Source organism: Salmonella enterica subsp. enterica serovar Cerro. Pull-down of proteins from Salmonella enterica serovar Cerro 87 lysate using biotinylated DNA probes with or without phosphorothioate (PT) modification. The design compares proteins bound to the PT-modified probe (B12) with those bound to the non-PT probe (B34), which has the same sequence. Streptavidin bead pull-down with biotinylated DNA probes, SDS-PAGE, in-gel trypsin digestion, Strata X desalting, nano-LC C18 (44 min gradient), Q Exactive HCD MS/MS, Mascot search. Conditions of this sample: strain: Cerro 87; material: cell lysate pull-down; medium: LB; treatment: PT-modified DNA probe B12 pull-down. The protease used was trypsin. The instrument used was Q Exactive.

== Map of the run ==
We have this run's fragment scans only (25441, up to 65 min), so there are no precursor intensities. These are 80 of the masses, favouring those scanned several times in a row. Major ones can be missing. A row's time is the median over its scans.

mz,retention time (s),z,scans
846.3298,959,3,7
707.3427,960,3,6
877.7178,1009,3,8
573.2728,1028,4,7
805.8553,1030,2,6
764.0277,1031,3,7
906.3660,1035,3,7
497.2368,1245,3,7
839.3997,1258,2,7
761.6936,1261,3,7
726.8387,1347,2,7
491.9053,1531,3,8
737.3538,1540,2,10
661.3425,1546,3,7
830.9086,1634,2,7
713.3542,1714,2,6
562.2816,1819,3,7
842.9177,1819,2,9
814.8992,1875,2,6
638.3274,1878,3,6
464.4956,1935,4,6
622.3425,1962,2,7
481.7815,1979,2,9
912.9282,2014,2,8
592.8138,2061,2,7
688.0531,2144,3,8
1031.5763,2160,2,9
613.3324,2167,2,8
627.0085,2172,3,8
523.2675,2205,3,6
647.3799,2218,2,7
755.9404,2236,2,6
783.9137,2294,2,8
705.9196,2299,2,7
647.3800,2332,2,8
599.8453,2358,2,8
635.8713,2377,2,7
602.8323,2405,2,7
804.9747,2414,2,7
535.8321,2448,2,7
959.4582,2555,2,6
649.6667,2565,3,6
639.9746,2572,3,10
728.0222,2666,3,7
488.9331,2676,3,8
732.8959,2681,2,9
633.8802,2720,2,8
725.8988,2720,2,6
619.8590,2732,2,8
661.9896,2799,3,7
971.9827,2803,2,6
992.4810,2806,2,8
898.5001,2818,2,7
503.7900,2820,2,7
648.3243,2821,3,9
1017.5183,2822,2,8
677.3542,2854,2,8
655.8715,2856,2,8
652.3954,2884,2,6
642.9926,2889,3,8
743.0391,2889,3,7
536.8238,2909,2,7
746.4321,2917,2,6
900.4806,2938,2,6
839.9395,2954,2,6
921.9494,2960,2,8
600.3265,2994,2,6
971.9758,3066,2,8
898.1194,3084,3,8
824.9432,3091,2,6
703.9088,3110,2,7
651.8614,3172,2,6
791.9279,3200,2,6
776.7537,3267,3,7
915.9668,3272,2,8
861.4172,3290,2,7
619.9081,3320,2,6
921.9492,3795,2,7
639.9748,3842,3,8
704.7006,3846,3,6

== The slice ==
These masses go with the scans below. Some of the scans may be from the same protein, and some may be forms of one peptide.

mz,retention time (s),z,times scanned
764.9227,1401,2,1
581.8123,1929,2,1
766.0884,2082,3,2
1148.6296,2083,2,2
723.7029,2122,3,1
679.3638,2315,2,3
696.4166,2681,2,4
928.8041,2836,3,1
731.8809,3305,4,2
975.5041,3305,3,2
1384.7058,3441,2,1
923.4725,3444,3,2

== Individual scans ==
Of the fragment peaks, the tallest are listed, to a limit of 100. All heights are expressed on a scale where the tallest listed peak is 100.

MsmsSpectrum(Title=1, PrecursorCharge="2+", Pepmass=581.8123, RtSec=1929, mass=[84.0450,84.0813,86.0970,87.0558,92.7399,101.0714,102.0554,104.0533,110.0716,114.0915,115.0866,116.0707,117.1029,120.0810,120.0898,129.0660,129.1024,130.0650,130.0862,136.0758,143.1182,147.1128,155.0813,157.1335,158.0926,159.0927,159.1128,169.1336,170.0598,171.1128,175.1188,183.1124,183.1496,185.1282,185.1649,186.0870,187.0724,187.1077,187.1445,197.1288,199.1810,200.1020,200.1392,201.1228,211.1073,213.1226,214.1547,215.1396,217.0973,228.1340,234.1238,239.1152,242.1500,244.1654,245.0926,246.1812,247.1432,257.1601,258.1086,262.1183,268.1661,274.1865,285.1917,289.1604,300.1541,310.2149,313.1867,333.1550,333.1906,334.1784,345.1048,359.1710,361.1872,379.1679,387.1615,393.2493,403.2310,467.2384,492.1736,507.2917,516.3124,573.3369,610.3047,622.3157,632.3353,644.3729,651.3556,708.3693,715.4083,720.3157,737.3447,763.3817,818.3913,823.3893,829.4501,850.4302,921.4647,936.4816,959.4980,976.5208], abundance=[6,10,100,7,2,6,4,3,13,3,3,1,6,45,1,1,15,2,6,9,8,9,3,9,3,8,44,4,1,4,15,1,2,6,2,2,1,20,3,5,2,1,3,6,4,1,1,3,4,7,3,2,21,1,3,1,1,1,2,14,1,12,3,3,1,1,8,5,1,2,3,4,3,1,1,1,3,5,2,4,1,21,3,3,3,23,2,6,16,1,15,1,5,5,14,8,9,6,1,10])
First choice: SVFNAAGLEVR, 99%
From: Aspartate aminotransferase (aspC, P58661)
Peaks accounted for: {"84.0450": "immonium E-H2O", "86.0970": "immonium L/I", "87.0558": "immonium N", "101.0714": "int. AG-CO", "102.0554": "immonium E", "120.0810": "immonium F", "129.0660": "int. AG", "143.1182": "int. GL-CO", "158.0926": "y(1)-NH3", "159.1128": "a(2)", "171.1128": "int. GL", "175.1188": "y(1)", "186.0870": "int. NA", "187.1077": "b(2)", "200.1020": "int. AAG", "234.1238": "int. FN-CO", "242.1500": "int. AGL", "247.1432": "int. VF", "257.1601": "y(2)-NH3", "262.1183": "int. FN", "274.1865": "y(2)", "300.1541": "int. GLE", "313.1867": "int. AAGL", "333.1550": "int. FNA", "334.1784": "b(3)", "361.1872": "int. VFN", "403.2310": "y(3)", "516.3124": "y(4)", "573.3369": "y(5)", "644.3729": "y(6)", "715.4083": "y(7)", "829.4501": "y(8)", "959.4980": "y(9)-NH3", "976.5208": "y(9)"}

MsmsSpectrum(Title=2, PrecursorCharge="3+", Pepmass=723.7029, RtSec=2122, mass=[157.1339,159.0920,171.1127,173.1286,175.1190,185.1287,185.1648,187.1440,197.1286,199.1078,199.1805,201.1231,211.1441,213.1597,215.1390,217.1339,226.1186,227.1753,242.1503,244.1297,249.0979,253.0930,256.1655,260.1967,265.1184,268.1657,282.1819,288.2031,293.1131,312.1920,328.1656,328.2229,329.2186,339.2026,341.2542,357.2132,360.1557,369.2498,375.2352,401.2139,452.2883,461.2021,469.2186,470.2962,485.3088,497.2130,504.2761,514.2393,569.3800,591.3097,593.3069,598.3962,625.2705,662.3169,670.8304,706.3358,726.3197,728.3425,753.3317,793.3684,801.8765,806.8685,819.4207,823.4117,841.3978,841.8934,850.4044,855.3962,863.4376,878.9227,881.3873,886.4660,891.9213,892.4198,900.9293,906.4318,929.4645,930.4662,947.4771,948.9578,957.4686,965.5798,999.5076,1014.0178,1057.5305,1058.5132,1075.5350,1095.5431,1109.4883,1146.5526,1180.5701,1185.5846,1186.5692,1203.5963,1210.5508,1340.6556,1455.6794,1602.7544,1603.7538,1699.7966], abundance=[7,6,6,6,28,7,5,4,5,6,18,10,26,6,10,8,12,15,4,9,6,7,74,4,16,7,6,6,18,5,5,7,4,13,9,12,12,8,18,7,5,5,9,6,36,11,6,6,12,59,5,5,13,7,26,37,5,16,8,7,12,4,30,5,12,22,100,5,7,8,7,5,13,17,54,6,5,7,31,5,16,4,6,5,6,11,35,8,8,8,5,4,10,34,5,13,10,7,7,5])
First choice: AALLTPFDHQQQLDSESLR, 99%
From: N-acetylneuraminate lyase (nanA, Q8ZLQ6)
Peaks accounted for: {"157.1339": "int. AL-CO", "171.1127": "int. TP-CO", "173.1286": "int. SL-CO", "175.1190": "y(1)", "185.1287": "int. AL", "187.1440": "int. LT-CO", "197.1286": "int. LT-H2O", "199.1078": "int. TP", "199.1805": "int. LL-CO", "201.1231": "int. SL", "215.1390": "int. LT", "227.1753": "int. LL", "242.1503": "int. QL", "244.1297": "y(4)-NH3++", "253.0930": "int. DH", "256.1655": "b(3)", "288.2031": "y(2)", "312.1920": "int. LTP", "328.2229": "int. LLT", "341.2542": "a(4)", "360.1557": "int. PFD", "369.2498": "b(4)", "375.2352": "y(3)", "452.2883": "b(5)-H2O", "461.2021": "int. TPFD", "470.2962": "b(5)", "497.2130": "int. PFDH", "504.2761": "y(4)", "591.3097": "y(5)", "625.2705": "int. PFDHQ", "662.3169": "y(11)-NH3++", "670.8304": "y(11)++", "706.3358": "y(6)", "728.3425": "y(12)++", "753.3317": "int. PFDHQQ", "793.3684": "y(13)-NH3++", "801.8765": "y(13)++", "819.4207": "y(7)", "841.3978": "y(14)-H2O++", "841.8934": "y(14)-NH3++", "850.4044": "y(14)++", "891.9213": "y(15)-H2O++", "892.4198": "y(15)-NH3++", "900.9293": "y(15)++", "929.4645": "y(8)-H2O", "947.4771": "y(8)", "948.9578": "y(16)-NH3++", "957.4686": "y(16)++", "1014.0178": "y(17)++", "1057.5305": "y(9)-H2O", "1058.5132": "y(9)-NH3", "1075.5350": "y(9)", "1185.5846": "y(10)-H2O", "1186.5692": "y(10)-NH3", "1203.5963": "y(10)", "1340.6556": "y(11)", "1455.6794": "y(12)", "1602.7544": "y(13)", "1603.7538": "y(13) M+1", "1699.7966": "y(14)"}

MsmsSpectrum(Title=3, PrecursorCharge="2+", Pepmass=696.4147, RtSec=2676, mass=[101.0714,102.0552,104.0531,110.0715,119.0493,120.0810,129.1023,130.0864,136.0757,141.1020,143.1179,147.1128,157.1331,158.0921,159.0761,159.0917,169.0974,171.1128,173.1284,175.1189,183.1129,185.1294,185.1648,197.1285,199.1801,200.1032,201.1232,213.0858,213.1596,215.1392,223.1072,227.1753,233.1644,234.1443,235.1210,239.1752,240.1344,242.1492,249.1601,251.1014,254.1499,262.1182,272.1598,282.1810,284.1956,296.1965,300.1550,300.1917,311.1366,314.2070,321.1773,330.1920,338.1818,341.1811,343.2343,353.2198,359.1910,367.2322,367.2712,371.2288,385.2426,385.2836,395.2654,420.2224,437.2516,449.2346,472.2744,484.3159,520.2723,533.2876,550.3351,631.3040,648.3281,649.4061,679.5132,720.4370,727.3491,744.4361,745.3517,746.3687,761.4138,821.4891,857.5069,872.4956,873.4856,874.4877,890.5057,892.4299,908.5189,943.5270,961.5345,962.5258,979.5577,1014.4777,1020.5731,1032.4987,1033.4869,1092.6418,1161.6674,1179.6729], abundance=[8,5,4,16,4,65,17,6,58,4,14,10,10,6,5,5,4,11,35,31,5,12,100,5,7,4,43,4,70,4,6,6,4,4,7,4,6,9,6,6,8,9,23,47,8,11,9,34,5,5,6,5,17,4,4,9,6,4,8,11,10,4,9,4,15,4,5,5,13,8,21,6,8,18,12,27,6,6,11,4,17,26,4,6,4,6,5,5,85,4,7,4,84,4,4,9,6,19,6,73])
First choice: IVSALAGAGIHARR, 60%; alternatively another sequence or form, 40%
From: Conjugative transfer ATPase (DAX73_23790, A0A7Z1Q5D9), if the peptide is right
Peaks accounted for: {"110.0715": "immonium H", "158.0921": "y(1)-NH3", "175.1189": "y(1)", "185.1648": "a(2)", "200.1032": "int. AGA", "213.1596": "b(2)", "242.1492": "int. LAG", "254.1499": "int. SAL-H2O", "272.1598": "int. SAL", "282.1810": "b(3)-H2O", "300.1917": "b(3)", "343.2343": "a(4)", "353.2198": "b(4)-H2O", "371.2288": "b(4)", "484.3159": "b(5)", "908.5189": "y(9)", "1092.6418": "y(11)", "1161.6674": "y(12)-H2O", "1179.6729": "y(12)"}

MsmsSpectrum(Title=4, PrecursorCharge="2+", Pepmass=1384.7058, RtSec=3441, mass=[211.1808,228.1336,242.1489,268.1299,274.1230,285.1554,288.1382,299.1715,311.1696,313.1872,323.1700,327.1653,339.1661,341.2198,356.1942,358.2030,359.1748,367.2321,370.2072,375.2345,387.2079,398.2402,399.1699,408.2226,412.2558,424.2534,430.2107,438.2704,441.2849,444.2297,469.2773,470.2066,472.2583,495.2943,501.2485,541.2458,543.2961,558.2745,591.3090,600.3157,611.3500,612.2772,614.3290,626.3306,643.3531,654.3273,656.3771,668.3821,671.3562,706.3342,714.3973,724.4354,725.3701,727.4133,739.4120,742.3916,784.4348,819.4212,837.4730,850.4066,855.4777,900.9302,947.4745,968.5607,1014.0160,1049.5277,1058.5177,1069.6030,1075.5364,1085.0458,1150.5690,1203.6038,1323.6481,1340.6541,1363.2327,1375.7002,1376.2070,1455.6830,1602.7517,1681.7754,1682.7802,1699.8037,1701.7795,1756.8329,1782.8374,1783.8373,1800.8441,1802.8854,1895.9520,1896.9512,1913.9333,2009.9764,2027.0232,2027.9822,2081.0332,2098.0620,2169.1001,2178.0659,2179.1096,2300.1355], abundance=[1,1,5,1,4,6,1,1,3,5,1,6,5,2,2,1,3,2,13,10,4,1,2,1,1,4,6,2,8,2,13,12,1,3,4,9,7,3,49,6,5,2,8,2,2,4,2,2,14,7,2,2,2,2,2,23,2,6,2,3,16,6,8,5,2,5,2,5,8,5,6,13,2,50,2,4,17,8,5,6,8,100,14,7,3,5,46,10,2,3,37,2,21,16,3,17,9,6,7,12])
Compared with scan 2, the neutral mass is about 599.31 Da heavier. The peaks in common include that scan's y(10), y(11), y(12), y(13), y(14), y(14)++, y(15)++ and y(17)++. Moved by the same mass: scan 2's b(3) to 855.4777 (b(9) here), b(4) to 968.5607 (b(10) here), b(5) to 1069.6030 (b(11) here).
First choice: ALQGVMAALLTPFDHQQQLDSESLR, 99%
From: N-acetylneuraminate lyase (nanA, Q8ZLQ6)
Peaks accounted for: {"242.1489": "int. LQ", "274.1230": "int. MAA", "285.1554": "int. QGV", "288.1382": "int. GVM", "299.1715": "int. LQG", "313.1872": "b(3)", "359.1748": "int. GVMA", "370.2072": "b(4)", "375.2345": "y(3)", "387.2079": "int. MAAL", "398.2402": "int. LQGV", "441.2849": "a(5)", "469.2773": "b(5)", "591.3090": "y(5)", "600.3157": "b(6)", "654.3273": "b(7)-NH3", "671.3562": "b(7)", "706.3342": "y(6)", "714.3973": "a(8)", "725.3701": "b(8)-NH3", "742.3916": "b(8)", "819.4212": "y(7)", "837.4730": "b(9)-H2O", "850.4066": "y(14)++", "855.4777": "b(9)", "900.9302": "y(15)++", "947.4745": "y(8)", "968.5607": "b(10)", "1014.0160": "y(17)++", "1049.5277": "y(18)++", "1058.5177": "y(9)-NH3", "1069.6030": "b(11)", "1075.5364": "y(9)", "1085.0458": "y(19)++", "1150.5690": "y(20)++", "1203.6038": "y(10)", "1340.6541": "y(11)", "1375.7002": "precursor-H2O++", "1376.2070": "precursor-NH3++", "1455.6830": "y(12)", "1602.7517": "y(13)", "1681.7754": "y(14)-H2O", "1682.7802": "y(14)-NH3", "1699.8037": "y(14)", "1782.8374": "y(15)-H2O", "1783.8373": "y(15)-NH3", "1800.8441": "y(15)", "1913.9333": "y(16)", "2009.9764": "y(17)-NH3", "2027.0232": "y(17)", "2081.0332": "y(18)-NH3", "2098.0620": "y(18)", "2169.1001": "y(19)", "2300.1355": "y(20)"}

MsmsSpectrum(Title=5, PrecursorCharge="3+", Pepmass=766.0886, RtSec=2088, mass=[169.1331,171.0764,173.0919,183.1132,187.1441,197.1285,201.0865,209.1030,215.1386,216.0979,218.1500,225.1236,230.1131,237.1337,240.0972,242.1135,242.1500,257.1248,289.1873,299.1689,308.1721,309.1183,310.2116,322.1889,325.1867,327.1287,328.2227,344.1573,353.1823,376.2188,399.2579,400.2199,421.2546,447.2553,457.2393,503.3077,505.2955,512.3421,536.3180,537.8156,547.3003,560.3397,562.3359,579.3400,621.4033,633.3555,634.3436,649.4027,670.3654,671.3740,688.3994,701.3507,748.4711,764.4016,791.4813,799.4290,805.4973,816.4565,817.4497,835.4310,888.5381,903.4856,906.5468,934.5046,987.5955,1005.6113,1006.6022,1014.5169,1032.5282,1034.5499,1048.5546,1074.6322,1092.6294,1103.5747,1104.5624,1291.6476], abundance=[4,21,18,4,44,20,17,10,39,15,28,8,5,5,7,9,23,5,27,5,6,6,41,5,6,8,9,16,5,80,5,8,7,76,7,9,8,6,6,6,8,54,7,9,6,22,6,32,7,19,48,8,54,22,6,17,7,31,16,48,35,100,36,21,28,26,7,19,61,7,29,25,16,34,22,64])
First choice: ITLIAHVGTVSTAESQQLASAAK, 99%
From: N-acetylneuraminate lyase (nanA, Q8ZLQ6)
Peaks accounted for: {"173.0919": "int. TA", "187.1441": "a(2)", "197.1285": "b(2)-H2O", "201.0865": "int. AE", "209.1030": "int. AH", "215.1386": "b(2)", "216.0979": "int. SQ", "218.1500": "y(2)", "230.1131": "int. ASA", "237.1337": "int. HV", "257.1248": "int. QQ", "289.1873": "y(3)", "308.1721": "int. AHV", "310.2116": "b(3)-H2O", "322.1889": "int. IAH", "328.2227": "b(3)", "344.1573": "int. SQQ", "376.2188": "y(4)", "399.2579": "int. TLIA", "400.2199": "y(8)-NH3++", "421.2546": "int. IAHV", "447.2553": "y(5)", "457.2393": "int. SQQL", "503.3077": "b(10)++", "512.3421": "b(5)", "537.8156": "b(11)-H2O++", "560.3397": "y(6)", "621.4033": "a(6)", "649.4027": "b(6)", "671.3740": "y(7)-NH3", "688.3994": "y(7)", "748.4711": "b(7)", "799.4290": "y(8)-NH3", "805.4973": "b(8)", "816.4565": "y(8)", "888.5381": "b(9)-H2O", "903.4856": "y(9)", "906.5468": "b(9)", "987.5955": "b(10)-H2O", "1005.6113": "b(10)", "1014.5169": "y(10)-H2O", "1032.5282": "y(10)", "1074.6322": "b(11)-H2O", "1103.5747": "y(11)", "1291.6476": "y(13)"}
Probable second peptide in the scan: IQGWNVAMGASGTIK (2+), giving b(2) 242.1500, b(3) 299.1689, y(5) 505.2955, y(7) 633.3555, y(8) 764.4016, y(9) 835.4310, y(10) 934.5046

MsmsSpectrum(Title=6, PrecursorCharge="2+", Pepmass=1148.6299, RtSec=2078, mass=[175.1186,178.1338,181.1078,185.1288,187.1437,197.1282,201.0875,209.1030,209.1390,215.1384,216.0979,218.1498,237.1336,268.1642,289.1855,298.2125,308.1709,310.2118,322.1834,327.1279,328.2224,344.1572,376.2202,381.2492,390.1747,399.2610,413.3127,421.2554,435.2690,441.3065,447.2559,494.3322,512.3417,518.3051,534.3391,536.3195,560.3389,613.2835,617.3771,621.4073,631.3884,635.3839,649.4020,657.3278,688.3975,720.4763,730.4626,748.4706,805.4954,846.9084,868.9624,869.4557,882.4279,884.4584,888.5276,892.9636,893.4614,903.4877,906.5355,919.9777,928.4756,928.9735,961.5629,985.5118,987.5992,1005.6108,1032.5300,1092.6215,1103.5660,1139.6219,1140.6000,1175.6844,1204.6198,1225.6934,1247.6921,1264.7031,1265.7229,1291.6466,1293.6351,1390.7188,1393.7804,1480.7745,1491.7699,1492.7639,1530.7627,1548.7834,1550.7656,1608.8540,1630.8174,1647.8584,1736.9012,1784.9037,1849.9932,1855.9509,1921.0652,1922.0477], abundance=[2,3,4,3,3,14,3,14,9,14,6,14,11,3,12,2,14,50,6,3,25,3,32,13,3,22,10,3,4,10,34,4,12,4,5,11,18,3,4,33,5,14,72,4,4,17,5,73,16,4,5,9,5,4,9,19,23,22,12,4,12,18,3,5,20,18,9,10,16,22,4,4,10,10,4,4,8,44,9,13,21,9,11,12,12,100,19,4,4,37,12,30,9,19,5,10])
Same neutral mass as scan 5, in a different charge state and at about the same time. The peaks in common include that scan's y(4), y(5), y(6), y(7), y(9), y(10), y(11) and y(13).
First choice: ITLIAHVGTVSTAESQQLASAAK, 99%
From: N-acetylneuraminate lyase (nanA, Q8ZLQ6)
Peaks accounted for: {"181.1078": "int. AH-CO", "185.1288": "int. IA", "187.1437": "a(2)", "197.1282": "b(2)-H2O", "201.0875": "int. AE", "209.1030": "int. AH", "209.1390": "int. HV-CO", "215.1384": "b(2)", "216.0979": "int. SQ", "218.1498": "y(2)", "237.1336": "int. HV", "289.1855": "y(3)", "298.2125": "int. LIA", "308.1709": "int. AHV", "310.2118": "b(3)-H2O", "328.2224": "b(3)", "344.1572": "int. SQQ", "376.2202": "y(4)", "399.2610": "int. TLIA", "413.3127": "a(4)", "421.2554": "int. IAHV", "435.2690": "int. LIAH", "441.3065": "b(4)", "447.2559": "y(5)", "494.3322": "b(5)-H2O", "512.3417": "b(5)", "560.3389": "y(6)", "621.4073": "a(6)", "631.3884": "b(6)-H2O", "649.4020": "b(6)", "688.3975": "y(7)", "720.4763": "a(7)", "730.4626": "b(7)-H2O", "748.4706": "b(7)", "805.4954": "b(8)", "868.9624": "b(17)++", "884.4584": "y(18)-NH3++", "888.5276": "b(9)-H2O", "892.9636": "y(18)++", "893.4614": "y(18)++ M+1", "903.4877": "y(9)", "906.5355": "b(9)", "919.9777": "y(19)-NH3++", "928.4756": "y(19)++", "928.9735": "y(19)++ M+1", "987.5992": "b(10)-H2O", "1005.6108": "b(10)", "1032.5300": "y(10)", "1092.6215": "b(11)", "1103.5660": "y(11)", "1139.6219": "precursor-H2O++", "1175.6844": "b(12)-H2O", "1204.6198": "y(12)", "1264.7031": "b(13)", "1291.6466": "y(13)", "1390.7188": "y(14)", "1393.7804": "b(14)", "1480.7745": "b(15)", "1491.7699": "y(15)", "1492.7639": "y(15) M+1", "1530.7627": "y(16)-H2O", "1548.7834": "y(16)", "1608.8540": "b(16)", "1630.8174": "y(17)-NH3", "1647.8584": "y(17)", "1736.9012": "b(17)", "1784.9037": "y(18)", "1849.9932": "b(18)", "1855.9509": "y(19)", "1921.0652": "b(19)"}

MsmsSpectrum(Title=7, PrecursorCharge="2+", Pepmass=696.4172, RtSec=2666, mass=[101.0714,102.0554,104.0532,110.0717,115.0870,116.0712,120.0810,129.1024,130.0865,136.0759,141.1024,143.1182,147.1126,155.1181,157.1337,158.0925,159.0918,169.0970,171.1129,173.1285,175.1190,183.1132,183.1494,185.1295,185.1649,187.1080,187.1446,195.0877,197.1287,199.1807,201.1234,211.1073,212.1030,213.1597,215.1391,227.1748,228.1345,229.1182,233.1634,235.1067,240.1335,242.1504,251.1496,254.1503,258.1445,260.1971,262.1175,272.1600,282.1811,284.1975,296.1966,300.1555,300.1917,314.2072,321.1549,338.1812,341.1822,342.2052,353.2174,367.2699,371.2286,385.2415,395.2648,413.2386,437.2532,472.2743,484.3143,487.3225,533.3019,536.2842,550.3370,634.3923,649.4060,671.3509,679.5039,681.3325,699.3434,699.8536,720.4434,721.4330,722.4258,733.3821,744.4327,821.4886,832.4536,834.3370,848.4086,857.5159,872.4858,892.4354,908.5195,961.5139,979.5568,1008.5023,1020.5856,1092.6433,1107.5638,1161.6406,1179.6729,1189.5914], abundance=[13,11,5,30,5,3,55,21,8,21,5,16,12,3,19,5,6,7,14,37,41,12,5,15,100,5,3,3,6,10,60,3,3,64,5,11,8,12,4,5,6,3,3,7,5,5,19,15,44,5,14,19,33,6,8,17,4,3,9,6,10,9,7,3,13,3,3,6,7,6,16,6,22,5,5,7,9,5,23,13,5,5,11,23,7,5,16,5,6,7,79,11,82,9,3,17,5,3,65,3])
First choice: IVSALAGAGIHARR, 30%; alternatively another sequence or form, 70%
From: Conjugative transfer ATPase (DAX73_23790, A0A7Z1Q5D9), if the peptide is right
Peaks accounted for: {"110.0717": "immonium H", "158.0925": "y(1)-NH3", "175.1190": "y(1)", "185.1649": "a(2)", "213.1597": "b(2)", "240.1335": "int. VSA-H2O", "242.1504": "int. LAG", "254.1503": "int. SAL-H2O", "258.1445": "int. VSA", "272.1600": "int. SAL", "282.1811": "b(3)-H2O", "300.1917": "b(3)", "353.2174": "b(4)-H2O", "371.2286": "b(4)", "484.3143": "b(5)", "722.4258": "b(9)-H2O", "908.5195": "y(9)", "1092.6433": "y(11)", "1179.6729": "y(12)"}

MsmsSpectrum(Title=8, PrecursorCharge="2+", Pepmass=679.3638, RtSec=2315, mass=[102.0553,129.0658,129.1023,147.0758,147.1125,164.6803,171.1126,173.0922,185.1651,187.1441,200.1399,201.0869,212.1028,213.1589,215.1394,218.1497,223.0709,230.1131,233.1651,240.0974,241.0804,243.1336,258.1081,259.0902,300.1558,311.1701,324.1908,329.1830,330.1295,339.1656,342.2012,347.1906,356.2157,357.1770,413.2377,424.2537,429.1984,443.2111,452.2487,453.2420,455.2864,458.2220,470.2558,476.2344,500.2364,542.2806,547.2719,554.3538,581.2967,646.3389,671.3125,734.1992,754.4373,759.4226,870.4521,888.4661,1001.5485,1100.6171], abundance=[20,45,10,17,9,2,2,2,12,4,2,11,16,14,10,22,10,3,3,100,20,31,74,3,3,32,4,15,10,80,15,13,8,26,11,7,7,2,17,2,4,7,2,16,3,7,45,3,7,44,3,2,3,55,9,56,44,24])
First choice: EQVLEIVAEEAK, 99%
From: N-acetylneuraminate lyase (nanA, Q8ZLQ6)
Peaks accounted for: {"102.0553": "a(1)", "129.1023": "y(1)-H2O", "147.1125": "y(1)", "171.1126": "int. VA", "173.0922": "int. AE-CO", "185.1651": "int. VL-CO", "200.1399": "y(2)-H2O", "201.0869": "int. AE", "213.1589": "int. VL", "215.1394": "int. LE-CO", "218.1497": "y(2)", "230.1131": "a(2)", "240.0974": "b(2)-H2O", "241.0804": "b(2)-NH3", "243.1336": "int. LE", "258.1081": "b(2)", "259.0902": "int. EE", "300.1558": "int. VAE", "324.1908": "int. VLE-H2O", "329.1830": "a(3)", "330.1295": "int. AEE", "339.1656": "b(3)-H2O", "342.2012": "int. VLE", "347.1906": "y(3)", "356.2157": "int. LEI", "357.1770": "b(3)", "413.2377": "int. EIVA", "429.1984": "int. VAEE", "452.2487": "b(4)-H2O", "455.2864": "int. VLEI", "458.2220": "y(4)-H2O", "470.2558": "b(4)", "476.2344": "y(4)", "547.2719": "y(5)", "581.2967": "b(5)-H2O", "646.3389": "y(6)", "759.4226": "y(7)", "870.4521": "y(8)-H2O", "888.4661": "y(8)", "1001.5485": "y(9)", "1100.6171": "y(10)"}

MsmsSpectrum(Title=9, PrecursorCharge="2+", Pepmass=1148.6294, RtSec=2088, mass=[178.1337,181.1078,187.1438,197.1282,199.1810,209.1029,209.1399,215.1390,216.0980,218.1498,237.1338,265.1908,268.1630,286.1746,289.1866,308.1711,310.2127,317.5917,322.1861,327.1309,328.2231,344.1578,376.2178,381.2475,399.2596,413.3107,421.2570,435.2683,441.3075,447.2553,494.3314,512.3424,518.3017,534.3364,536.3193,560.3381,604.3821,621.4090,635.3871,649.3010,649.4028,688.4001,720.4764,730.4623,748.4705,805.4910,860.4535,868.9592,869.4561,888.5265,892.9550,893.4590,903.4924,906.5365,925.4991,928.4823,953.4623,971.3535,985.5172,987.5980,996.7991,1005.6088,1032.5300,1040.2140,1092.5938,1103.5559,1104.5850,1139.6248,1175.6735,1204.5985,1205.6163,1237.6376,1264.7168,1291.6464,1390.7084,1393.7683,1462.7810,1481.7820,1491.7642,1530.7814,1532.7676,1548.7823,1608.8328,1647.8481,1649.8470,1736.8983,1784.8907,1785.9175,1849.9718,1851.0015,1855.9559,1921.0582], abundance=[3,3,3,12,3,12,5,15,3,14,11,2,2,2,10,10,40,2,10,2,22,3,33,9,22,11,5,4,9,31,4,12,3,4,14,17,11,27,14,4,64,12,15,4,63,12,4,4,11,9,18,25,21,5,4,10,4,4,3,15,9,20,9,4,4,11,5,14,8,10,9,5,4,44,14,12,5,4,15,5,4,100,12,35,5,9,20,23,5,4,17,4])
Same neutral mass as scan 5, at another charge and at about the same time. Shared peaks include that scan's y(4), y(5), y(6), y(7), y(9), y(10), y(11) and y(13).
First choice: ITLIAHVGTVSTAESQQLASAAK, 99%
From: N-acetylneuraminate lyase (nanA, Q8ZLQ6)
Peaks accounted for: {"181.1078": "int. AH-CO", "187.1438": "a(2)", "197.1282": "b(2)-H2O", "209.1029": "int. AH", "209.1399": "int. HV-CO", "215.1390": "b(2)", "216.0980": "int. SQ", "218.1498": "y(2)", "237.1338": "int. HV", "289.1866": "y(3)", "308.1711": "int. AHV", "310.2127": "b(3)-H2O", "322.1861": "int. IAH", "328.2231": "b(3)", "344.1578": "int. SQQ", "376.2178": "y(4)", "399.2596": "int. TLIA", "413.3107": "a(4)", "421.2570": "int. IAHV", "435.2683": "int. LIAH", "441.3075": "b(4)", "447.2553": "y(5)", "494.3314": "b(5)-H2O", "512.3424": "b(5)", "560.3381": "y(6)", "621.4090": "a(6)", "649.4028": "b(6)", "688.4001": "y(7)", "720.4764": "a(7)", "730.4623": "b(7)-H2O", "748.4705": "b(7)", "805.4910": "b(8)", "860.4535": "b(17)-NH3++", "868.9592": "b(17)++", "888.5265": "b(9)-H2O", "892.9550": "y(18)++", "893.4590": "y(18)++ M+1", "903.4924": "y(9)", "906.5365": "b(9)", "925.4991": "b(18)++", "928.4823": "y(19)++", "987.5980": "b(10)-H2O", "1005.6088": "b(10)", "1032.5300": "y(10)", "1103.5559": "y(11)", "1139.6248": "precursor-H2O++", "1175.6735": "b(12)-H2O", "1204.5985": "y(12)", "1264.7168": "b(13)", "1291.6464": "y(13)", "1390.7084": "y(14)", "1393.7683": "b(14)", "1462.7810": "b(15)-H2O", "1491.7642": "y(15)", "1530.7814": "y(16)-H2O", "1548.7823": "y(16)", "1647.8481": "y(17)", "1736.8983": "b(17)", "1784.8907": "y(18)", "1855.9559": "y(19)", "1921.0582": "b(19)"}

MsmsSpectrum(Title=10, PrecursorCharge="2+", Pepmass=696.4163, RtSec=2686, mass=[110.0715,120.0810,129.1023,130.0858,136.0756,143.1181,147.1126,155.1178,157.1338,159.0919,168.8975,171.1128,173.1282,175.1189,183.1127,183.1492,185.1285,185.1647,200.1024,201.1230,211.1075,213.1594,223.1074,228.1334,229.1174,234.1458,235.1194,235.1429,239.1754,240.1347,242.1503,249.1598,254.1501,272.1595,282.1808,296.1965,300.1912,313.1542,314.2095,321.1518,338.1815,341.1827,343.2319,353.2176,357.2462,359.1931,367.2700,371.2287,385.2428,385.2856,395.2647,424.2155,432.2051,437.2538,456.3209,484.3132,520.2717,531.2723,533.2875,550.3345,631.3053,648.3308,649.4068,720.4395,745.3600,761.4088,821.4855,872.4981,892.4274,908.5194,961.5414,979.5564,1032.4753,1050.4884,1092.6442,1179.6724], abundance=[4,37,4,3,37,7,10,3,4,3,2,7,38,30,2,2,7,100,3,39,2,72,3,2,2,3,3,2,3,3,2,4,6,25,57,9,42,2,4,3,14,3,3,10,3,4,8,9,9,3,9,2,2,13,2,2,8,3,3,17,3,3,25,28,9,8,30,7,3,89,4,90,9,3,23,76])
First choice: IVSALAGAGIHARR, 55%; alternatively another sequence or form, 45%
From: Conjugative transfer ATPase (DAX73_23790, A0A7Z1Q5D9), if the peptide is right
Peaks accounted for: {"110.0715": "immonium H", "143.1181": "int. GI-CO", "157.1338": "int. AL-CO", "171.1128": "int. GI", "175.1189": "y(1)", "185.1285": "int. AL", "185.1647": "a(2)", "200.1024": "int. AGA", "213.1594": "b(2)", "242.1503": "int. LAG", "254.1501": "int. SAL-H2O", "272.1595": "int. SAL", "282.1808": "b(3)-H2O", "300.1912": "b(3)", "343.2319": "a(4)", "353.2176": "b(4)-H2O", "371.2287": "b(4)", "456.3209": "a(5)", "484.3132": "b(5)", "908.5194": "y(9)", "1092.6442": "y(11)", "1179.6724": "y(12)"}

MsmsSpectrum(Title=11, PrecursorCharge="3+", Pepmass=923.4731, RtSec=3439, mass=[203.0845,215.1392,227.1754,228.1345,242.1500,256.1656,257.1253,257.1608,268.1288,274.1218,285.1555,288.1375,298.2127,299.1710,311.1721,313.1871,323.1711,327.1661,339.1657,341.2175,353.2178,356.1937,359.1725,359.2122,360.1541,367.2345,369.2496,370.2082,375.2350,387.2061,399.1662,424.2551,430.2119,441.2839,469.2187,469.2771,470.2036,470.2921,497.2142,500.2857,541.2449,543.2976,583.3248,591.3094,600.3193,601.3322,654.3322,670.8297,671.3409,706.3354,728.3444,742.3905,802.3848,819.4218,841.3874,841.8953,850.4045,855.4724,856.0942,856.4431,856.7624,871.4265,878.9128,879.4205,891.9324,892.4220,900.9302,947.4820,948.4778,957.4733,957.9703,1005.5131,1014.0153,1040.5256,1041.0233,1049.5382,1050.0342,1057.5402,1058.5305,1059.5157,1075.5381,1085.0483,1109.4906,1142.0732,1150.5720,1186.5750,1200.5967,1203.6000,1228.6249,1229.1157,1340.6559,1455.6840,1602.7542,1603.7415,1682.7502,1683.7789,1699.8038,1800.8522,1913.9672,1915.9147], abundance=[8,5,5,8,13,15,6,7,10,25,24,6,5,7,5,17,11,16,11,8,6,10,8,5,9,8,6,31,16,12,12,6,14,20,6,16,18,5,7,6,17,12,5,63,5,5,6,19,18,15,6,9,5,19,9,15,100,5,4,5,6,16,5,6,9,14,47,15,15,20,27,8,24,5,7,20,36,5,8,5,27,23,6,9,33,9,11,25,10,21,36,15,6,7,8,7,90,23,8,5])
Same neutral mass as scan 4, at another charge and at about the same time. Recurring here: scan 4's y(14), y(14)++, y(15), y(15)++, y(17)++, y(18)++, y(19)++ and y(20)++.
First choice: ALQGVMAALLTPFDHQQQLDSESLR, 99%
From: N-acetylneuraminate lyase (nanA, Q8ZLQ6)
Peaks accounted for: {"203.0845": "int. MA", "215.1392": "int. LT", "227.1754": "int. LL", "242.1500": "int. LQ", "256.1656": "int. AAL", "257.1253": "int. QQ", "274.1218": "int. MAA", "285.1555": "int. QGV", "288.1375": "int. GVM", "298.2127": "int. ALL", "299.1710": "int. LQG", "313.1871": "b(3)", "359.1725": "int. GVMA", "360.1541": "int. PFD", "369.2496": "int. AALL", "370.2082": "b(4)", "375.2350": "y(3)", "387.2061": "int. MAAL", "441.2839": "a(5)", "469.2771": "b(5)", "497.2142": "int. PFDH", "591.3094": "y(5)", "600.3193": "b(6)", "654.3322": "b(7)-NH3", "670.8297": "y(11)++", "706.3354": "y(6)", "728.3444": "y(12)++", "742.3905": "b(8)", "819.4218": "y(7)", "841.8953": "y(14)-NH3++", "850.4045": "y(14)++", "855.4724": "b(9)", "891.9324": "y(15)-H2O++", "892.4220": "y(15)-NH3++", "900.9302": "y(15)++", "947.4820": "y(8)", "948.4778": "y(8) M+1", "957.4733": "y(16)++", "957.9703": "y(16)++ M+1", "1014.0153": "y(17)++", "1040.5256": "y(18)-H2O++", "1041.0233": "y(18)-NH3++", "1049.5382": "y(18)++", "1050.0342": "y(18)++ M+1", "1075.5381": "y(9)", "1085.0483": "y(19)++", "1150.5720": "y(20)++", "1186.5750": "y(10)-NH3", "1203.6000": "y(10)", "1228.6249": "y(22)++", "1229.1157": "y(22)++ M+1", "1340.6559": "y(11)", "1455.6840": "y(12)", "1602.7542": "y(13)", "1699.8038": "y(14)", "1800.8522": "y(15)"}

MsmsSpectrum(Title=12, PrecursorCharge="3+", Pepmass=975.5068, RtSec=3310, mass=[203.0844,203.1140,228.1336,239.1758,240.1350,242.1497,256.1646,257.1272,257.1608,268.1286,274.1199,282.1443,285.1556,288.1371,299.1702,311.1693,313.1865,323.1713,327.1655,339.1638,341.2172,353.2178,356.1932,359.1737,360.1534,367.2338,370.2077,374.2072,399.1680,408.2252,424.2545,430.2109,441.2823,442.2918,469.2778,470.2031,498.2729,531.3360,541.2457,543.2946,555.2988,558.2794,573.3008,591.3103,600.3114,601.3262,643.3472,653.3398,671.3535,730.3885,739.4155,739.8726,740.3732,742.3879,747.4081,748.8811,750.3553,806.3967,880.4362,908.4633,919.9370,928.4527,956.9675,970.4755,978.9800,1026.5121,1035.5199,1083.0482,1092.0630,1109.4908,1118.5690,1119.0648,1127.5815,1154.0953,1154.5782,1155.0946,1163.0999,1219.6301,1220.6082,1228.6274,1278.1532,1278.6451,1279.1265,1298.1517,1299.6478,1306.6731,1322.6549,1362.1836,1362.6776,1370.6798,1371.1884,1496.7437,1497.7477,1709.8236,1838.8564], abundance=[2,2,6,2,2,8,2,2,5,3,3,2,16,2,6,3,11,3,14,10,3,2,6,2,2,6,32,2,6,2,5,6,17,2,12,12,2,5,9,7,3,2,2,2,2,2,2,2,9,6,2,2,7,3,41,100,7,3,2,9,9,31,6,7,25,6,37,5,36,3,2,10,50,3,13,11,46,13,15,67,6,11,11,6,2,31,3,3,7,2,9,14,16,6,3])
Relative to scan 11, this peptide measures about 156.10 Da heavier. Shared peaks include scan 11's b(3), b(4), b(5), b(6) and b(8). Moved by the same mass, divided by the ion's charge: that scan's y(3) to 531.3360 (y(4) here), y(5) to 747.4081 (y(6) here), y(11) to 1496.7437 (y(12) here), y(11)++ to 748.8811 (y(12)++ here), y(12)++ to 806.3967 (y(13)++ here).
First choice: ALQGVMAALLTPFDHQQQLDSESLRR, 99%
From: N-acetylneuraminate lyase (nanA, Q8ZLQ6)
Peaks accounted for: {"203.0844": "int. MA", "242.1497": "int. LQ", "256.1646": "int. AAL", "274.1199": "int. MAA", "285.1556": "int. QGV", "288.1371": "int. GVM", "299.1702": "int. LQG", "313.1865": "b(3)", "359.1737": "int. GVMA", "360.1534": "int. PFD", "370.2077": "b(4)", "374.2072": "y(6)++", "441.2823": "a(5)", "469.2778": "b(5)", "531.3360": "y(4)", "543.2946": "y(9)-H2O++", "600.3114": "b(6)", "643.3472": "y(5)-NH3", "653.3398": "b(7)-H2O", "671.3535": "b(7)", "730.3885": "y(6)-NH3", "739.8726": "y(12)-H2O++", "740.3732": "y(12)-NH3++", "742.3879": "b(8)", "747.4081": "y(6)", "748.8811": "y(12)++", "806.3967": "y(13)++", "919.9370": "y(15)-NH3++", "928.4527": "y(15)++", "970.4755": "y(16)-NH3++", "978.9800": "y(16)++", "1026.5121": "y(17)-H2O++", "1035.5199": "y(17)++", "1083.0482": "y(18)-H2O++", "1092.0630": "y(18)++", "1118.5690": "y(19)-H2O++", "1119.0648": "y(19)-NH3++", "1127.5815": "y(19)++", "1154.0953": "y(20)-H2O++", "1154.5782": "y(20)-NH3++", "1163.0999": "y(20)++", "1228.6274": "y(21)++", "1278.1532": "y(22)++", "1278.6451": "y(22)++ M+1", "1298.1517": "y(23)-NH3++", "1306.6731": "y(23)++", "1362.1836": "y(24)-NH3++", "1362.6776": "y(24)-NH3++ M+1", "1370.6798": "y(24)++", "1496.7437": "y(12)", "1497.7477": "y(12) M+1", "1838.8564": "y(15)-NH3"}

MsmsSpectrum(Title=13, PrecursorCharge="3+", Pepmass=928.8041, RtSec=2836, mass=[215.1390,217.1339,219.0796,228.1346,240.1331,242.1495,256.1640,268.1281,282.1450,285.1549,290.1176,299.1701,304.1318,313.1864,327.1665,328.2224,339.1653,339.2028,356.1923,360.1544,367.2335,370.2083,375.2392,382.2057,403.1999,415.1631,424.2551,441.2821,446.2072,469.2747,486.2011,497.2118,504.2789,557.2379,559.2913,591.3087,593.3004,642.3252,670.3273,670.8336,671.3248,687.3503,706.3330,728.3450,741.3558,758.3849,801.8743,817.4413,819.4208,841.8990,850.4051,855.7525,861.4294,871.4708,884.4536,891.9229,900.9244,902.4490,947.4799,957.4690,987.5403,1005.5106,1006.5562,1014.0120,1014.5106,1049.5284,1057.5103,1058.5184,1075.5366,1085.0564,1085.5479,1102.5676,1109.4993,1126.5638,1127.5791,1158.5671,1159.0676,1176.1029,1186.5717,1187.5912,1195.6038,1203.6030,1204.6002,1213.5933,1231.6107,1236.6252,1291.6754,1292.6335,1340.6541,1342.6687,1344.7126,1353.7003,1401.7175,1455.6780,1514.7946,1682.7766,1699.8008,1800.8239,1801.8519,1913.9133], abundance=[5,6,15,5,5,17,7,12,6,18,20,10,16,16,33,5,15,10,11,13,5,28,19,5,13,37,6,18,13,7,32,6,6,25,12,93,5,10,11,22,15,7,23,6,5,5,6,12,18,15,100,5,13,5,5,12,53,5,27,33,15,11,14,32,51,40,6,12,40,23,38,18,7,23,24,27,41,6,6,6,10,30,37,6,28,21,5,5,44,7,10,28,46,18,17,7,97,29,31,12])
Relative to scan 11, the neutral mass is about 15.99 Da heavier. Shared peaks include scan 11's y(12)++, y(14), y(14)++, y(15)++, y(16)++, y(17)++, y(18)++ and y(19)++. Moved by the same mass, divided by the ion's charge: that scan's b(8) to 758.3849, b(9) to 871.4708, y(20)++ to 1158.5671, y(22)++ to 1236.6252.
First choice: ALQGVM(+15.99)AALLTPFDHQQQLDSESLR, 99%
From: N-acetylneuraminate lyase (nanA, Q8ZLQ6)
Peaks accounted for: {"215.1390": "int. LT", "219.0796": "int. M(+15.99)A", "242.1495": "int. LQ", "256.1640": "int. AAL", "285.1549": "int. QGV", "290.1176": "int. M(+15.99)AA", "299.1701": "int. LQG", "304.1318": "int. GVM(+15.99)", "313.1864": "b(3)", "328.2224": "int. LLT", "360.1544": "int. PFD", "370.2083": "b(4)", "375.2392": "y(3)", "403.1999": "int. M(+15.99)AAL", "441.2821": "a(5)", "469.2747": "b(5)", "497.2118": "int. PFDH", "504.2789": "y(4)", "591.3087": "y(5)", "593.3004": "y(10)-H2O++", "670.3273": "b(7)-NH3", "670.8336": "y(11)++", "687.3503": "b(7)", "706.3330": "y(6)", "728.3450": "y(12)++", "741.3558": "b(8)-NH3", "758.3849": "b(8)", "801.8743": "y(13)++", "819.4208": "y(7)", "841.8990": "y(14)-NH3++", "850.4051": "y(14)++", "871.4708": "b(9)", "891.9229": "y(15)-H2O++", "900.9244": "y(15)++", "947.4799": "y(8)", "957.4690": "y(16)++", "1005.5106": "y(17)-NH3++", "1014.0120": "y(17)++", "1014.5106": "y(17)++ M+1", "1049.5284": "y(18)++", "1058.5184": "y(9)-NH3", "1075.5366": "y(9)", "1085.0564": "y(19)++", "1126.5638": "y(20)-CH4SO++", "1158.5671": "y(20)++", "1159.0676": "y(20)++ M+1", "1186.5717": "y(10)-NH3", "1203.6030": "y(10)", "1204.6002": "y(10) M+1", "1236.6252": "y(22)++", "1340.6541": "y(11)", "1455.6780": "y(12)", "1682.7766": "y(14)-NH3", "1699.8008": "y(14)", "1913.9133": "y(16)"}

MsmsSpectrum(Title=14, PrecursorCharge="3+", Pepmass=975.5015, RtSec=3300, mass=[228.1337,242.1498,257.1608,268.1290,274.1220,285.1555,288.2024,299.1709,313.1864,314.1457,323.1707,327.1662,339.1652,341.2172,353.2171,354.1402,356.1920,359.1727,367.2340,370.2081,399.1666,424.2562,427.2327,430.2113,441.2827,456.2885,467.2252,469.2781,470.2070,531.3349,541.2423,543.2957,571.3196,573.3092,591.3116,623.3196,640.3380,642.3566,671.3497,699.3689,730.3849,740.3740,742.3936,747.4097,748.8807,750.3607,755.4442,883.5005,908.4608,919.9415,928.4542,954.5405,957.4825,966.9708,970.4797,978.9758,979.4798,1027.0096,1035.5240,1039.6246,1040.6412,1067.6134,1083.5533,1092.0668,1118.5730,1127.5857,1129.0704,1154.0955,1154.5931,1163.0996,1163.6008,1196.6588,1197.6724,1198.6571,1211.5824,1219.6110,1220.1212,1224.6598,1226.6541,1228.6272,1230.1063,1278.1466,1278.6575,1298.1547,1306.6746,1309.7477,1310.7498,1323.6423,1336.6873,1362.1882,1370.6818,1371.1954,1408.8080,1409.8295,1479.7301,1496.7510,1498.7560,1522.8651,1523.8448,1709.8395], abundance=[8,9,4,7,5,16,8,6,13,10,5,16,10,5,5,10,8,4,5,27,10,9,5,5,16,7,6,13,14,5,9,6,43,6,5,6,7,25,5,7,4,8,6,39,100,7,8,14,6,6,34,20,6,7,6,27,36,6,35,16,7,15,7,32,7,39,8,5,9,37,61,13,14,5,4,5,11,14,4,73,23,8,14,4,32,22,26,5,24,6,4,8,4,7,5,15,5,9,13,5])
Same precursor as scan 12 and at about the same time. Recurring here: scan 12's y(17)++, y(18)++, y(19)++, y(20)++, y(21)++, y(22)++, y(23)++ and y(24)++.
First choice: ALQGVMAALLTPFDHQQQLDSESLRR, 90%
From: N-acetylneuraminate lyase (nanA, Q8ZLQ6)
Peaks accounted for: {"242.1498": "int. LQ", "274.1220": "int. MAA", "285.1555": "int. QGV", "299.1709": "int. LQG", "313.1864": "b(3)", "359.1727": "int. GVMA", "370.2081": "b(4)", "441.2827": "a(5)", "469.2781": "b(5)", "531.3349": "y(4)", "543.2957": "y(9)-H2O++", "642.3566": "y(5)-H2O", "671.3497": "b(7)", "730.3849": "y(6)-NH3", "740.3740": "y(12)-NH3++", "742.3936": "b(8)", "747.4097": "y(6)", "748.8807": "y(12)++", "919.9415": "y(15)-NH3++", "928.4542": "y(15)++", "966.9708": "b(18)-NH3++", "970.4797": "y(16)-NH3++", "978.9758": "y(16)++", "979.4798": "y(16)++ M+1", "1027.0096": "y(17)-NH3++", "1035.5240": "y(17)++", "1083.5533": "y(18)-NH3++", "1092.0668": "y(18)++", "1118.5730": "y(19)-H2O++", "1127.5857": "y(19)++", "1154.0955": "y(20)-H2O++", "1154.5931": "y(20)-NH3++", "1163.0996": "y(20)++", "1163.6008": "y(20)++ M+1", "1219.6110": "y(21)-H2O++", "1220.1212": "y(21)-NH3++", "1228.6272": "y(21)++", "1278.1466": "y(22)++", "1278.6575": "y(22)++ M+1", "1298.1547": "y(23)-NH3++", "1306.6746": "y(23)++", "1362.1882": "y(24)-NH3++", "1370.6818": "y(24)++", "1479.7301": "y(12)-NH3", "1496.7510": "y(12)"}

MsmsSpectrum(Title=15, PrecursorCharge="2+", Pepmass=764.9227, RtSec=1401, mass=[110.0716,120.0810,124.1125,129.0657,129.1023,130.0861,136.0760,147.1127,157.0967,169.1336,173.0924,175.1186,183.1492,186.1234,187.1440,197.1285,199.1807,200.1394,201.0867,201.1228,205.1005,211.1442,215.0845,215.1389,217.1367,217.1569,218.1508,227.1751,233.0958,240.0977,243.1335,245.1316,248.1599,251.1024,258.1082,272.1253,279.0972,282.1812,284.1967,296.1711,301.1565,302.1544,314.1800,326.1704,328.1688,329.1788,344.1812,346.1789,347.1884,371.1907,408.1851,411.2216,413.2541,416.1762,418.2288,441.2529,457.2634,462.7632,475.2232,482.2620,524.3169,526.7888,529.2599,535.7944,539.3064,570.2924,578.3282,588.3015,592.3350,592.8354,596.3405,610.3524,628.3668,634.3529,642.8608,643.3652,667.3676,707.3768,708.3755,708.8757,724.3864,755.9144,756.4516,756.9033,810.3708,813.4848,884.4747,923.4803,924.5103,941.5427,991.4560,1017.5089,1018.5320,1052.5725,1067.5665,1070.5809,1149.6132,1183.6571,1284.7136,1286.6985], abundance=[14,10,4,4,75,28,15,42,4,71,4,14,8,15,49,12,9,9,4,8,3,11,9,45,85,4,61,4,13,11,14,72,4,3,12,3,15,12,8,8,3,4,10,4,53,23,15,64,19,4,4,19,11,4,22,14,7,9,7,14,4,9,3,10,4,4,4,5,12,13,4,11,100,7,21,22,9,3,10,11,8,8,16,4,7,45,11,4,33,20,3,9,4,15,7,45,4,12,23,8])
First choice: LMTLEQGKPLAEAK, 99%
Peaks accounted for: {"129.1023": "y(1)-H2O", "130.0861": "y(1)-NH3", "147.1127": "y(1)", "173.0924": "int. AE-CO", "183.1492": "int. PL-CO", "186.1234": "int. GK", "187.1440": "int. TL-CO", "197.1285": "int. TL-H2O", "200.1394": "y(2)-H2O", "201.0867": "int. AE", "201.1228": "y(2)-NH3", "205.1005": "int. MT-CO", "211.1442": "int. PL", "215.0845": "int. MT-H2O", "215.1389": "int. TL", "217.1367": "a(2)", "218.1508": "y(2)", "233.0958": "int. MT", "240.0977": "int. EQ-H2O", "243.1335": "int. LE", "245.1316": "b(2)", "258.1082": "int. EQ", "272.1253": "int. AEA", "282.1812": "int. PLA", "314.1800": "int. QGK", "326.1704": "int. TLE-H2O", "328.1688": "b(3)-H2O", "329.1788": "y(3)-H2O", "344.1812": "int. TLE", "346.1789": "b(3)", "347.1884": "y(3)", "371.1907": "int. LEQ", "411.2216": "int. PLAE", "418.2288": "y(4)", "441.2529": "b(4)-H2O", "462.7632": "y(9)-NH3++", "475.2232": "int. MTLE", "482.2620": "int. PLAEA", "526.7888": "y(10)-H2O++", "535.7944": "y(10)++", "570.2924": "b(5)-H2O", "588.3015": "b(5)", "592.3350": "y(11)++", "592.8354": "y(11)++ M+1", "610.3524": "y(6)-H2O", "628.3668": "y(6)", "634.3529": "y(12)-NH3++", "642.8608": "y(12)++", "643.3652": "y(12)++ M+1", "708.3755": "y(13)++", "708.8757": "y(13)++ M+1", "755.9144": "precursor-H2O++", "756.4516": "y(7)", "813.4848": "y(8)", "924.5103": "y(9)-NH3", "941.5427": "y(9)", "1052.5725": "y(10)-H2O", "1070.5809": "y(10)", "1183.6571": "y(11)", "1284.7136": "y(12)"}

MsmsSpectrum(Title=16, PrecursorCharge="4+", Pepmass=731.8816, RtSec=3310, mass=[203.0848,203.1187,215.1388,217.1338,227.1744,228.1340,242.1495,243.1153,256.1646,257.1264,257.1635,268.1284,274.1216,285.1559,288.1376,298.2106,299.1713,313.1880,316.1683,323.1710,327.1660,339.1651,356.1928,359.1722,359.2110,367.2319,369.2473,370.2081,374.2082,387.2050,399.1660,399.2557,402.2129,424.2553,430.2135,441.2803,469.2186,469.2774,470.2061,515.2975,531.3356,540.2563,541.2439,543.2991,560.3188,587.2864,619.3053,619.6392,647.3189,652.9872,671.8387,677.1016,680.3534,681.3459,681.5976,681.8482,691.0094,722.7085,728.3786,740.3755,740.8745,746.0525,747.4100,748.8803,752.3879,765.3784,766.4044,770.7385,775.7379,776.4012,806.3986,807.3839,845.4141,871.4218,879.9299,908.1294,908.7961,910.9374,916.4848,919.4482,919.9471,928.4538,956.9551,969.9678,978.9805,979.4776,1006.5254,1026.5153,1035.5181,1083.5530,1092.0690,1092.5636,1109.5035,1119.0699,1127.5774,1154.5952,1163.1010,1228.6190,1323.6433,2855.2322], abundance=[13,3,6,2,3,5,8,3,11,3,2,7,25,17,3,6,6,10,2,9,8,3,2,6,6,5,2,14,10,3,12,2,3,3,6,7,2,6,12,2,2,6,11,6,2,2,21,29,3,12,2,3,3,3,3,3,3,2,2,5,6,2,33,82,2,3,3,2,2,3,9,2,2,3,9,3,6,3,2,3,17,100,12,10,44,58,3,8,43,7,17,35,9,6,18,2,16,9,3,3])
Same neutral mass as scan 12, at another charge and at about the same time. The peaks in common include that scan's y(13)++, y(15)++, y(16)++, y(17)++, y(18)++, y(19)++, y(20)++ and y(21)++.
First choice: ALQGVMAALLTPFDHQQQLDSESLRR, 99%
From: N-acetylneuraminate lyase (nanA, Q8ZLQ6)
Peaks accounted for: {"203.0848": "int. MA", "215.1388": "int. LT", "227.1744": "int. LL", "242.1495": "int. LQ", "256.1646": "int. AAL", "257.1264": "int. QQ", "257.1635": "y(4)-H2O++", "274.1216": "int. MAA", "285.1559": "int. QGV", "288.1376": "int. GVM", "298.2106": "int. ALL", "299.1713": "int. LQG", "313.1880": "b(3)", "359.1722": "int. GVMA", "369.2473": "int. AALL", "370.2081": "b(4)", "374.2082": "y(6)++", "387.2050": "int. MAAL", "441.2803": "a(5)", "469.2774": "b(5)", "531.3356": "y(4)", "619.3053": "y(15)+++", "619.6392": "y(15)+++ M+1", "652.9872": "y(16)+++", "671.8387": "y(11)-NH3++", "680.3534": "y(11)++", "728.3786": "y(18)+++", "740.3755": "y(12)-NH3++", "740.8745": "y(12)-NH3++ M+1", "747.4100": "y(6)", "748.8803": "y(12)++", "775.7379": "y(20)+++", "806.3986": "y(13)++", "845.4141": "y(7)-NH3", "871.4218": "y(14)-NH3++", "879.9299": "y(14)++", "919.4482": "y(15)-H2O++", "919.9471": "y(15)-NH3++", "928.4538": "y(15)++", "969.9678": "y(16)-H2O++", "978.9805": "y(16)++", "979.4776": "y(16)++ M+1", "1026.5153": "y(17)-H2O++", "1035.5181": "y(17)++", "1083.5530": "y(18)-NH3++", "1092.0690": "y(18)++", "1092.5636": "y(18)++ M+1", "1119.0699": "y(19)-NH3++", "1127.5774": "y(19)++", "1154.5952": "y(20)-NH3++", "1163.1010": "y(20)++", "1228.6190": "y(21)++"}

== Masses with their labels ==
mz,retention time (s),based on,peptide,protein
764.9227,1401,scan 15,LMTLEQGKPLAEAK,-
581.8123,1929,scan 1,SVFNAAGLEVR,aspC
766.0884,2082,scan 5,ITLIAHVGTVSTAESQQLASAAK,nanA
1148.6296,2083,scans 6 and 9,ITLIAHVGTVSTAESQQLASAAK,nanA
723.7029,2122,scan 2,AALLTPFDHQQQLDSESLR,nanA
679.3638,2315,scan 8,EQVLEIVAEEAK,nanA
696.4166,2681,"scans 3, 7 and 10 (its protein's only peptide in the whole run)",IVSALAGAGIHARR (uncertain),"Conjugative transfer ATPase (A0A7Z1Q5D9), if the peptide is right (rests on one peptide)"
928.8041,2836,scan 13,ALQGVM(+15.99)AALLTPFDHQQQLDSESLR,nanA
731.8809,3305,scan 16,ALQGVMAALLTPFDHQQQLDSESLRR,nanA
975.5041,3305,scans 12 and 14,ALQGVMAALLTPFDHQQQLDSESLRR,nanA
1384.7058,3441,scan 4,ALQGVMAALLTPFDHQQQLDSESLR,nanA
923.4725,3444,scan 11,ALQGVMAALLTPFDHQQQLDSESLR,nanA

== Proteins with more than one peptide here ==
- Scans 2, 4, 5, 6, 8, 9, 11, 12, 13, 14 and 16: 5 peptides of N-acetylneuraminate lyase (nanA, Q8ZLQ6). These scans cover residues 4-29, 60-71 and 74-96 of its 297 residues.